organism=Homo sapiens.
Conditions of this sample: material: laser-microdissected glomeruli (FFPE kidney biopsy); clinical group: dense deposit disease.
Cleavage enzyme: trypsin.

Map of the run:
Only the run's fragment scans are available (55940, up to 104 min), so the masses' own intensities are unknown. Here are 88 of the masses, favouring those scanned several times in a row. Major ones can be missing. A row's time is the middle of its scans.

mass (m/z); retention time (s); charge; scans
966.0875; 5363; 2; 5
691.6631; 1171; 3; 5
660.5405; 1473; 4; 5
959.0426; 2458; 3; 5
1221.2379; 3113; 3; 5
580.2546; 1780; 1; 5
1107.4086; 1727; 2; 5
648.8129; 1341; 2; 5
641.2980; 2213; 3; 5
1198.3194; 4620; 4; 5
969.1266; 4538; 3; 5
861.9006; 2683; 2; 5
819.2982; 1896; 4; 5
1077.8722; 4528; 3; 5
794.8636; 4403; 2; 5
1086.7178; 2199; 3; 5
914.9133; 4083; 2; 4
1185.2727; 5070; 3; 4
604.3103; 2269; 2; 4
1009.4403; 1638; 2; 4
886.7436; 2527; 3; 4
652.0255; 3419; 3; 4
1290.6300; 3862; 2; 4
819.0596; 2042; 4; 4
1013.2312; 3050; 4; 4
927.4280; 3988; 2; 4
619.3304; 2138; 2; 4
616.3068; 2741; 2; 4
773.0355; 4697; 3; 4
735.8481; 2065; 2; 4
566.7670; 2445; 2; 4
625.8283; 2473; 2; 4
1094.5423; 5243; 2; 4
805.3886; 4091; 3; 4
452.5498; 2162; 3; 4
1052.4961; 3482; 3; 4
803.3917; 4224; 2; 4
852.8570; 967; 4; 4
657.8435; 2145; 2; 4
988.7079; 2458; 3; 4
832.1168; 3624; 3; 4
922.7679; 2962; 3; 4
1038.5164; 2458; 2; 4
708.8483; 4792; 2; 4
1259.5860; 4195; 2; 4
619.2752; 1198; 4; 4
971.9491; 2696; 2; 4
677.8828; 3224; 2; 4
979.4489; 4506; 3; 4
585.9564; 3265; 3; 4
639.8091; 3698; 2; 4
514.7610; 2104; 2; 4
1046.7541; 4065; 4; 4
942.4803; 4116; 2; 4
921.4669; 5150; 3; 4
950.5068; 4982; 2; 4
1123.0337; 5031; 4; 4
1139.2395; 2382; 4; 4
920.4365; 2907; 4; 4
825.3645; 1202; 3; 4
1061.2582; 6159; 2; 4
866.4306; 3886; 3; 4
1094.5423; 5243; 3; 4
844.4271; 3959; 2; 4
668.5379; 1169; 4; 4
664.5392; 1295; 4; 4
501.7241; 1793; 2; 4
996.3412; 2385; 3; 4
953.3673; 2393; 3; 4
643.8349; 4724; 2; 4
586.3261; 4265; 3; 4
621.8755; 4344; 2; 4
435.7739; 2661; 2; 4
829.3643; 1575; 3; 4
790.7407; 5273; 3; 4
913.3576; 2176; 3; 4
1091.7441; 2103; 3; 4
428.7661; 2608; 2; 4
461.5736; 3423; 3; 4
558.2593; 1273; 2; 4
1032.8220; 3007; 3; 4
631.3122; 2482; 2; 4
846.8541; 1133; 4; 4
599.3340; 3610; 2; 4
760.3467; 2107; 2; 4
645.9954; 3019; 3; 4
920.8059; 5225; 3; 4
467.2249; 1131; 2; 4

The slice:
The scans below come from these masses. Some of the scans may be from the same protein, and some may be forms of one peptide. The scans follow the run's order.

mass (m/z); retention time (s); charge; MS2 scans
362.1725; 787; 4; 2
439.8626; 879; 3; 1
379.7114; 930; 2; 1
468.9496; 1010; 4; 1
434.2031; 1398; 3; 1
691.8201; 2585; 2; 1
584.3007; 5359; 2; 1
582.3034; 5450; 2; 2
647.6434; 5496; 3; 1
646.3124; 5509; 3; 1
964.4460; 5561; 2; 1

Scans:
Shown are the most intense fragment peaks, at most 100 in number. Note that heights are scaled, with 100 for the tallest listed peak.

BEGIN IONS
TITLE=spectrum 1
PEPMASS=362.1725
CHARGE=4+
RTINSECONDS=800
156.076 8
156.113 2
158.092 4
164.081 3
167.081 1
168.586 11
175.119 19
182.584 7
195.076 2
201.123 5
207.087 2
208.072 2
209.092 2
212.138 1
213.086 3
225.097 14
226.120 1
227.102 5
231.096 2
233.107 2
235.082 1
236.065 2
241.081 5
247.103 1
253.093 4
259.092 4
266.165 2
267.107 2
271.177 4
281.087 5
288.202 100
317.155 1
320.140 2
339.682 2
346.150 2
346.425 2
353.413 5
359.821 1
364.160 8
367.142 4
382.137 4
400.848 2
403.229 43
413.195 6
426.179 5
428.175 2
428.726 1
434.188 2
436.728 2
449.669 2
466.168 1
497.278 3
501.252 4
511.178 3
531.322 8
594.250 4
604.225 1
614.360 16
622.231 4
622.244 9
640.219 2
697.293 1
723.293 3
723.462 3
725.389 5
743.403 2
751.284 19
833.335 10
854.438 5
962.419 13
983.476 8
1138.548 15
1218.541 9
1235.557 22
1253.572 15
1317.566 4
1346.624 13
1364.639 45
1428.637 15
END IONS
Peptide call: KN[+0.9840]HEEEM[+15.9949]KDLR (confidence 0.95)
Source protein: Keratin, type I cytoskeletal 10 (KRT10, P13645) (or a close relative), a common contaminant
Assigned peaks:
175.119,y_1
288.202,y_2
403.229,y_3
531.322,y_4
266.165,y_4^2+
339.682,y_5^2+
1317.566,y_10
320.140,b_5^2+
158.092,y_1-NH3
271.177,y_2-NH3
614.360,y_5-CH4SO
743.403,y_6-CH4SO
1138.548,y_9-CH4SO
1253.572,y_10-CH4SO
226.120,b_2-H2O
227.102,b_2-NH3
364.160,b_3-NH3
182.584,b_3-NH3^2+
247.103,b_4-NH3^2+
622.244,b_5-NH3
751.284,b_6-NH3
449.669,b_7-NH3^2+
225.097,int. N[+0.9840]H-CO
231.096,int. EE-CO
241.081,int. EE-H2O
253.093,int. N[+0.9840]H
259.092,int. EE
267.107,int. HE
382.137,int. N[+0.9840]HE
511.178,int. N[+0.9840]HEE

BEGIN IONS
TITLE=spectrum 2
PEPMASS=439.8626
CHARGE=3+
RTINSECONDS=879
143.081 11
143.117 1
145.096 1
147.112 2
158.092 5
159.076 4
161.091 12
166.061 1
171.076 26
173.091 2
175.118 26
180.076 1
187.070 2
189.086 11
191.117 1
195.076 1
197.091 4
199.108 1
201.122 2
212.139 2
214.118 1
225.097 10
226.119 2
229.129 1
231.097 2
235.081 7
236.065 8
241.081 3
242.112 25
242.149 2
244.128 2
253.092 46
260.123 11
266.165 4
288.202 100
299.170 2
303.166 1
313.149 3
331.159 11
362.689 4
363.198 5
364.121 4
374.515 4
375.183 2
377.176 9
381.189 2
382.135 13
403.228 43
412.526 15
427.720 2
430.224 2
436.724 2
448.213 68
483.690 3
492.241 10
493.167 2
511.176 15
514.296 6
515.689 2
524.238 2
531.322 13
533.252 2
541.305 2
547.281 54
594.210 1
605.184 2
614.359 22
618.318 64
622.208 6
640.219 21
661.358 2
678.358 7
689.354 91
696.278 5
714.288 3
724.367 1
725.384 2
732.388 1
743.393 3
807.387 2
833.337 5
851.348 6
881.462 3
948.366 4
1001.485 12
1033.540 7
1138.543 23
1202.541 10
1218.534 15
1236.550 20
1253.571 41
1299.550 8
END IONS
Compared with scan 1, this peptide measures about 128.09 Da lighter. Shared peaks include that scan's y_1, y_2, y_3, y_4 and y_4^2+.
Peptide call: N[+0.9840]HEEEM[+15.9949]KDLR (confidence 0.99)
Source protein: Keratin, type I cytoskeletal 10 (KRT10, P13645) (or a close relative), a common contaminant
Assigned peaks:
175.118,y_1
288.202,y_2
403.228,y_3
531.322,y_4
266.165,y_4^2+
678.358,y_5
1202.541,y_9
253.092,b_2
382.135,b_3
511.176,b_4
640.219,b_5
515.689,b_8^2+
158.092,y_1-NH3
514.296,y_4-NH3
614.359,y_5-CH4SO
1001.485,y_8-CH4SO
524.238,y_8-H2O^2+
1138.543,y_9-CH4SO
235.081,b_2-H2O
236.065,b_2-NH3
364.121,b_3-H2O
493.167,b_4-H2O
622.208,b_5-H2O
851.348,b_7-CH4SO
225.097,a_2

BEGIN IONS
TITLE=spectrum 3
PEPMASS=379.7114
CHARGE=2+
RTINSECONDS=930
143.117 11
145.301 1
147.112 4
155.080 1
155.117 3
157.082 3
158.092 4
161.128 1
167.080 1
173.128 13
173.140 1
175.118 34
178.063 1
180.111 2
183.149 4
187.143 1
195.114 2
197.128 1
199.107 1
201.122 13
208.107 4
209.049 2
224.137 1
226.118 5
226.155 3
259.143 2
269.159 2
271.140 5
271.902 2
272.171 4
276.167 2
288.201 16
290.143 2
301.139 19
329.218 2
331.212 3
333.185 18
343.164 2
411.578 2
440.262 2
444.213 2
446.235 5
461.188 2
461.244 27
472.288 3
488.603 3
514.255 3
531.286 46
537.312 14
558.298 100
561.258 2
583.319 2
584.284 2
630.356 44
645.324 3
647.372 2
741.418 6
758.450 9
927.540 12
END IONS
Peptide call: LSPQGTR (confidence 0.99)
Source protein: Latent-transforming growth factor beta-binding protein 4 (LTBP4, Q8N2S1)
Assigned peaks:
175.118,y_1
276.167,y_2
333.185,y_3
461.244,y_4
558.298,y_5
645.324,y_6
201.122,b_2
158.092,y_1-NH3
259.143,y_2-NH3
444.213,y_4-NH3
271.140,y_5-NH3^2+
173.128,a_2
226.118,int. PQ

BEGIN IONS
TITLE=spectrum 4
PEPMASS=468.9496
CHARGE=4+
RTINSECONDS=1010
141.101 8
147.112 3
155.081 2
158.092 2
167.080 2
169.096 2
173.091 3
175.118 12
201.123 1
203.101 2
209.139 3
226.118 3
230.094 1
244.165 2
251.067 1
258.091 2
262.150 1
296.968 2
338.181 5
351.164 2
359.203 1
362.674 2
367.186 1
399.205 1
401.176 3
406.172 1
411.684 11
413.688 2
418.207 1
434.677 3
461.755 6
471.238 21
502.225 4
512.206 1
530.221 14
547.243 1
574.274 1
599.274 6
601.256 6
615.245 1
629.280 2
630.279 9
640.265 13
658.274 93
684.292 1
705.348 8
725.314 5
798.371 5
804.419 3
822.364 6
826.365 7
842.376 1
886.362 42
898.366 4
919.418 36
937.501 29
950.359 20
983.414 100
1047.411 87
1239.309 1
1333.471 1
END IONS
Peptide call: ERDEAGPAPPC[+57.0215]M[+15.9949]M[+15.9949]HSR (confidence 0.99)
Source protein: Tubulointerstitial nephritis antigen-like (TINAGL1, Q9GZM7)
Assigned peaks:
175.118,y_1
262.150,y_2
399.205,y_3
950.359,y_7
1047.411,y_8
401.176,b_3
530.221,b_4
601.256,b_5
658.274,b_6
826.365,b_8
413.688,b_8^2+
158.092,y_1-NH3
629.280,y_5-CH4SO
886.362,y_7-CH4SO
983.414,y_8-CH4SO
512.206,b_4-H2O
640.265,b_6-H2O
502.225,b_10-NH3^2+
630.279,a_6
798.371,a_8
141.101,int. PA-CO
155.081,int. GP
169.096,int. PA
226.118,int. AGP
230.094,int. PC[+57.0215]-CO
258.091,int. PC[+57.0215]

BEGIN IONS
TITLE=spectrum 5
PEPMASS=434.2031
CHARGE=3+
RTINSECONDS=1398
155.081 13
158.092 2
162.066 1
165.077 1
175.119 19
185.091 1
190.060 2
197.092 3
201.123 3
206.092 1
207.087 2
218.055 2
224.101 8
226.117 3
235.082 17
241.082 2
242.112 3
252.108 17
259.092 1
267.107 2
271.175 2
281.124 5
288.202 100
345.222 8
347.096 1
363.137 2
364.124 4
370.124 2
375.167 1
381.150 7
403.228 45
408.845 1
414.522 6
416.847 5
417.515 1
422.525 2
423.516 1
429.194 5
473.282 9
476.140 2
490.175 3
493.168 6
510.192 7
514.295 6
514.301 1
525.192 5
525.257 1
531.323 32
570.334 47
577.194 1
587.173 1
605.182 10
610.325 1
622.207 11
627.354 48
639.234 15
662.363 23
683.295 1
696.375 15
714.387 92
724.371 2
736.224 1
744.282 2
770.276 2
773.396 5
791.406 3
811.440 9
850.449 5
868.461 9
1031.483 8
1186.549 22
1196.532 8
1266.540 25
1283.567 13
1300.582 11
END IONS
Relative to scan 2, the neutral mass is about 16.98 Da lighter. Shared peaks include that scan's y_1, y_2, y_3 and y_4.
Peptide call: NHEEEMKDLR (confidence 0.99)
Source protein: Keratin, type I cytoskeletal 10 (KRT10, P13645) (or a close relative), a common contaminant
Assigned peaks:
175.119,y_1
288.202,y_2
403.228,y_3
531.323,y_4
662.363,y_5
791.406,y_6
1186.549,y_9
252.108,b_2
381.150,b_3
510.192,b_4
639.234,b_5
770.276,b_6
158.092,y_1-NH3
271.175,y_2-NH3
514.301,y_4-NH3
773.396,y_6-H2O
1031.483,y_8-H2O
235.082,b_2-NH3
363.137,b_3-H2O
364.124,b_3-NH3
493.168,b_4-NH3
622.207,b_5-NH3
241.082,int. EE-H2O
259.092,int. EE
267.107,int. HE
375.167,int. MKD
525.192,int. HEEE
Likely also present: GPSGPQGIR (2+, m/z 434.74): b_2 155.081, b_3 242.112, y_3 345.222, y_4 473.282, y_5 570.334, y_6 627.354, y_7 714.387, y_8 811.440

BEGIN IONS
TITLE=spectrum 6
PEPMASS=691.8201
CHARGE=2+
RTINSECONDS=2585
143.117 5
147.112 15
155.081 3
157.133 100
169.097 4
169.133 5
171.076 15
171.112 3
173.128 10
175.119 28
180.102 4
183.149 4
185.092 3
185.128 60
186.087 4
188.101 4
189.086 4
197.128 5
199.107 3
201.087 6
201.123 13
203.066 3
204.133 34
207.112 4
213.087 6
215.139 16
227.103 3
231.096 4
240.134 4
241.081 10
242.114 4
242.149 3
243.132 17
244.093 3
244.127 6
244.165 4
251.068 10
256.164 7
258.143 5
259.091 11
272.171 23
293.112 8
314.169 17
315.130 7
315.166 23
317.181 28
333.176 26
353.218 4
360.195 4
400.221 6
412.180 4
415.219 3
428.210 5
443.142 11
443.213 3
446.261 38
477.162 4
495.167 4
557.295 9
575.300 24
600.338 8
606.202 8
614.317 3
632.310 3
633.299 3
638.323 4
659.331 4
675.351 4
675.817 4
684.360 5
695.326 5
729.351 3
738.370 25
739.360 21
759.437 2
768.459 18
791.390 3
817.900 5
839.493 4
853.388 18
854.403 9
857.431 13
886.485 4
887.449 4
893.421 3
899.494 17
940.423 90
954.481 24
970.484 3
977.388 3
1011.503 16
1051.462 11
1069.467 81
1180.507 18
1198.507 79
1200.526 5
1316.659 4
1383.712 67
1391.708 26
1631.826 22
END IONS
Peptide call: ALEESN[+0.9840]YELEGK (confidence 0.98)
Source protein: Keratin, type I cytoskeletal 10 (KRT10, P13645) (or a close relative), a common contaminant
Assigned peaks:
147.112,y_1
204.133,y_2
333.176,y_3
446.261,y_4
575.300,y_5
738.370,y_6
853.388,y_7
940.423,y_8
1069.467,y_9
1198.507,y_10
185.128,b_2
314.169,b_3
443.213,b_4
315.166,y_3-H2O
557.295,y_5-H2O
1051.462,y_9-H2O
1180.507,y_10-H2O
157.133,a_2
415.219,a_4
203.066,int. SN[+0.9840]
215.139,int. LE-CO
231.096,int. EE-CO
241.081,int. EE-H2O
243.132,int. LE
259.091,int. EE
293.112,int. YE
495.167,int. ESN[+0.9840]Y

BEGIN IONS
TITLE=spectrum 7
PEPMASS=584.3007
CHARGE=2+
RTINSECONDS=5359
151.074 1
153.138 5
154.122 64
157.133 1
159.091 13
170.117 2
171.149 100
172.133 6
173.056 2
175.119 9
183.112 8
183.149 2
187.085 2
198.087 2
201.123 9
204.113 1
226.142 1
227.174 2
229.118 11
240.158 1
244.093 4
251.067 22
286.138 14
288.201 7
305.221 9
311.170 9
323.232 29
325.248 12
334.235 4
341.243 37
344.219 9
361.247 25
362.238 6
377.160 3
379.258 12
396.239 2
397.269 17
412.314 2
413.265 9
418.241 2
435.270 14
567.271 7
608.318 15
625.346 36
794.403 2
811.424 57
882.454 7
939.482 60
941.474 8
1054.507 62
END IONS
Peptide call: LDGAWW[+3.9949]FLR (confidence 0.90)
Source protein: Tubulointerstitial nephritis antigen-like (TINAGL1, Q9GZM7)
Assigned peaks:
175.119,y_1
288.201,y_2
435.270,y_3
625.346,y_4
811.424,y_5
882.454,y_6
939.482,y_7
1054.507,y_8
229.118,b_2
286.138,b_3
418.241,y_3-NH3
608.318,y_4-NH3
794.403,y_5-NH3
201.123,a_2
173.056,int. DG
244.093,int. DGA
377.160,int. WW[+3.9949]
159.091,imm(W)

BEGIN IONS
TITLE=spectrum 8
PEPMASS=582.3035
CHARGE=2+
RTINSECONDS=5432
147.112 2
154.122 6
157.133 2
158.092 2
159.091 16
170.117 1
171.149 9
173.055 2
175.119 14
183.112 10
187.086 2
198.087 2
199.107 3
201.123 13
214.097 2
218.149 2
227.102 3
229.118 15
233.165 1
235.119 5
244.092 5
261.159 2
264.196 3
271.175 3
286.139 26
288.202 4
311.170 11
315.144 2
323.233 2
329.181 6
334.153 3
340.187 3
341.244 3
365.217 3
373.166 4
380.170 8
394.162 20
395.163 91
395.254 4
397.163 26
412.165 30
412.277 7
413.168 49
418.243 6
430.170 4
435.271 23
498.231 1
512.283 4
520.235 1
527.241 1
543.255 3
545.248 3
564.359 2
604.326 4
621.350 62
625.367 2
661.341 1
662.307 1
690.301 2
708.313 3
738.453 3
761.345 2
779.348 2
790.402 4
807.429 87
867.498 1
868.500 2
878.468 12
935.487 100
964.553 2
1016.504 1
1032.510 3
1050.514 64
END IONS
Compared with scan 7, this peptide measures about 3.99 Da lighter. Recurring here: that scan's b_2, b_3, y_1, y_2 and y_3. Moved by the same mass: that scan's y_4 to 621.350, y_5 to 807.429, y_6 to 878.468, y_7 to 935.487, y_8 to 1050.514.
Peptide call: LDGAWWFLR (confidence 0.99)
Source protein: Tubulointerstitial nephritis antigen-like (TINAGL1, Q9GZM7)
Assigned peaks:
175.119,y_1
288.202,y_2
435.271,y_3
621.350,y_4
807.429,y_5
878.468,y_6
935.487,y_7
1050.514,y_8
229.118,b_2
286.139,b_3
543.255,b_5
158.092,y_1-NH3
271.175,y_2-NH3
418.243,y_3-NH3
604.326,y_4-NH3
790.402,y_5-NH3
1032.510,y_8-H2O
201.123,a_2
173.055,int. DG
233.165,int. FL-CO
244.092,int. DGA
261.159,int. FL
315.144,int. GAW
334.153,int. WF
373.166,int. WW
430.170,int. DGAW
520.235,int. WWF
159.091,imm(W)

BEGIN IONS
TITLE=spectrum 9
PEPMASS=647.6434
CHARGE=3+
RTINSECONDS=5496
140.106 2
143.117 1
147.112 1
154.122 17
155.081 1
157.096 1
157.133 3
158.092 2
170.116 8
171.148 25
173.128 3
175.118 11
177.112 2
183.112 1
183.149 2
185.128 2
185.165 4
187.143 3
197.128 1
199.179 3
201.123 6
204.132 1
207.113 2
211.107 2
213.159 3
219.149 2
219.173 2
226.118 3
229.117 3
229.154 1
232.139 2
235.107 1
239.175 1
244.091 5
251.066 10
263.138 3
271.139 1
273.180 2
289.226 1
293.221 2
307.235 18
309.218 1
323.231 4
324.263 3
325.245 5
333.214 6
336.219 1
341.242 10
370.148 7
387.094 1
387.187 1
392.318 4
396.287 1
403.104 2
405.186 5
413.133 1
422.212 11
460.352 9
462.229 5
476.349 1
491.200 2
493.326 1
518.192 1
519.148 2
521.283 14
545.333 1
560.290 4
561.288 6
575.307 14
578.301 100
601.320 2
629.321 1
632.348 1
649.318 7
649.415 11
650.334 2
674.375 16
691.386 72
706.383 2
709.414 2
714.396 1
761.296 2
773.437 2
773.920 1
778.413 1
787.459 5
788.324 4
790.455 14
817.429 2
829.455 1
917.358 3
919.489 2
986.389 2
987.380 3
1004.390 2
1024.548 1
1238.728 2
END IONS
Peptide call: GVNEC[+57.0215]DIESFVLGVW[+3.9949]GR (confidence 0.90)
Source protein: Tubulointerstitial nephritis antigen-like (TINAGL1, Q9GZM7)
Assigned peaks:
175.118,y_1
232.139,y_2
422.212,y_3
521.283,y_4
578.301,y_5
691.386,y_6
790.455,y_7
1024.548,y_9
157.096,b_2
271.139,b_3
788.324,b_7
917.358,b_8
1004.390,b_9
158.092,y_1-NH3
405.186,y_3-NH3
773.437,y_7-NH3
986.389,b_9-H2O
987.380,b_9-NH3
185.165,int. VL-CO
201.123,int. DI-CO
207.113,int. SF-CO
213.159,int. VL
229.117,int. DI
235.107,int. SF
244.091,int. NE
518.192,int. EC[+57.0215]DI
519.148,int. NEC[+57.0215]D

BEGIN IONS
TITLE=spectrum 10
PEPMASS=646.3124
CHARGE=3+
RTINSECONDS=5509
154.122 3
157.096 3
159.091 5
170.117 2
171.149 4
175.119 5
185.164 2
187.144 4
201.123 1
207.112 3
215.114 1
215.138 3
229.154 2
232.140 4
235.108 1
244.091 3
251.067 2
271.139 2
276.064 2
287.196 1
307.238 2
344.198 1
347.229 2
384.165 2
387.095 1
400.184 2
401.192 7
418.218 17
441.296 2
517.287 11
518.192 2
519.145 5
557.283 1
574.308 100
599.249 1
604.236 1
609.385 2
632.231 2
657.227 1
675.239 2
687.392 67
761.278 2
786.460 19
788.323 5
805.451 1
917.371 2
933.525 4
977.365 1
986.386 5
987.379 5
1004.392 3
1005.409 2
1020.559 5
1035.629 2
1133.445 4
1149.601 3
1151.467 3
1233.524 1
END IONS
Against scan 9, this peptide measures about 3.99 Da lighter. Shared peaks include that scan's b_2, b_3, b_7, b_8, b_9, y_1 and y_2. Shifted by that mass: that scan's y_3 to 418.218, y_4 to 517.287, y_5 to 574.308, y_6 to 687.392, y_7 to 786.460.
Peptide call: GVNEC[+57.0215]DIESFVLGVWGR (confidence 0.99)
Source protein: Tubulointerstitial nephritis antigen-like (TINAGL1, Q9GZM7)
Assigned peaks:
175.119,y_1
232.140,y_2
418.218,y_3
517.287,y_4
574.308,y_5
687.392,y_6
344.198,y_6^2+
786.460,y_7
933.525,y_8
1020.559,y_9
1149.601,y_10
157.096,b_2
271.139,b_3
400.184,b_4
675.239,b_6
788.323,b_7
917.371,b_8
1004.392,b_9
1151.467,b_10
215.114,y_2-NH3
401.192,y_3-NH3
557.283,y_5-NH3
657.227,b_6-H2O
986.386,b_9-H2O
987.379,b_9-NH3
1133.445,b_10-H2O
207.112,int. SF-CO
235.108,int. SF
244.091,int. NE
276.064,int. C[+57.0215]D
518.192,int. EC[+57.0215]DI
519.145,int. NEC[+57.0215]D
159.091,imm(W)

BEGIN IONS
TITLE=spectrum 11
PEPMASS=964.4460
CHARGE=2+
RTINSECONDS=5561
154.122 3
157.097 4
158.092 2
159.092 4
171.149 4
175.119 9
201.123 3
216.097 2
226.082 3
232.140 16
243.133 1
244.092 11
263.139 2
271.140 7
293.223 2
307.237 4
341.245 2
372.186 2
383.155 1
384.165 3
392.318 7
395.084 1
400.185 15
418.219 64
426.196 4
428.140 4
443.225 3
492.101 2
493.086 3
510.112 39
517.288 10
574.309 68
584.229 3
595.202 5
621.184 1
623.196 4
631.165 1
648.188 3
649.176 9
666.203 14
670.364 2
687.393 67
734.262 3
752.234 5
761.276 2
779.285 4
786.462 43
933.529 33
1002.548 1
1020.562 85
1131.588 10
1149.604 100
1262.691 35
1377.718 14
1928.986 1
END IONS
Compared with scan 10, the neutral mass is about 9.04 Da lighter. Shared peaks include that scan's y_3, y_4, y_5, y_6, y_7, y_8, y_9 and y_10. Shifted by that mass: scan 10's b_6 to 666.203, b_7 to 779.285.
Peptide call: GVNEC[+47.9847]DIESFVLGVWGR (confidence 0.90)
Source protein: Tubulointerstitial nephritis antigen-like (TINAGL1, Q9GZM7)
Assigned peaks:
175.119,y_1
232.140,y_2
418.219,y_3
517.288,y_4
574.309,y_5
687.393,y_6
786.462,y_7
933.529,y_8
1020.562,y_9
1149.604,y_10
1262.691,y_11
1377.718,y_12
157.097,b_2
271.140,b_3
400.185,b_4
666.203,b_6
779.285,b_7
158.092,y_1-NH3
670.364,y_6-NH3
1002.548,y_9-H2O
1131.588,y_10-H2O
383.155,b_4-NH3
648.188,b_6-H2O
649.176,b_6-NH3
761.276,b_7-H2O
372.186,a_4
216.097,int. NE-CO
226.082,int. NE-H2O
243.133,int. IE
244.092,int. NE
395.084,int. NEC[+47.9847]
510.112,int. NEC[+47.9847]D
159.092,imm(W)

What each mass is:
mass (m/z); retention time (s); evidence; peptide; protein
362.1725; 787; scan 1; KN[+0.9840]HEEEM[+15.9949]KDLR; KRT10 (or a close relative), a contaminant
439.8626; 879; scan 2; N[+0.9840]HEEEM[+15.9949]KDLR; KRT10 (or a close relative), a contaminant
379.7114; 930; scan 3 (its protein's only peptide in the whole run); LSPQGTR; LTBP4 (rests on one peptide)
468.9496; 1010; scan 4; ERDEAGPAPPC[+57.0215]M[+15.9949]M[+15.9949]HSR; TINAGL1
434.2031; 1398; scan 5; NHEEEMKDLR; KRT10 (or a close relative), a contaminant
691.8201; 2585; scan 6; ALEESN[+0.9840]YELEGK; KRT10 (or a close relative), a contaminant
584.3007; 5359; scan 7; LDGAWW[+3.9949]FLR; TINAGL1
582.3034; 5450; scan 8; LDGAWWFLR; TINAGL1
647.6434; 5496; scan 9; GVNEC[+57.0215]DIESFVLGVW[+3.9949]GR; TINAGL1
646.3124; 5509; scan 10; GVNEC[+57.0215]DIESFVLGVWGR; TINAGL1
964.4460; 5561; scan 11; GVNEC[+47.9847]DIESFVLGVWGR; TINAGL1

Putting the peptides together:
- Scans 1, 2, 5 and 6: 3 peptides of Keratin, type I cytoskeletal 10 (KRT10, P13645), a common contaminant. These scans cover residues 166-177 and 285-295 of its 584 residues.
- Scans 4, 7, 8, 9, 10 and 11: 3 peptides of Tubulointerstitial nephritis antigen-like (TINAGL1, Q9GZM7). These scans cover residues 275-283, 299-314 and 442-458 of its 467 residues.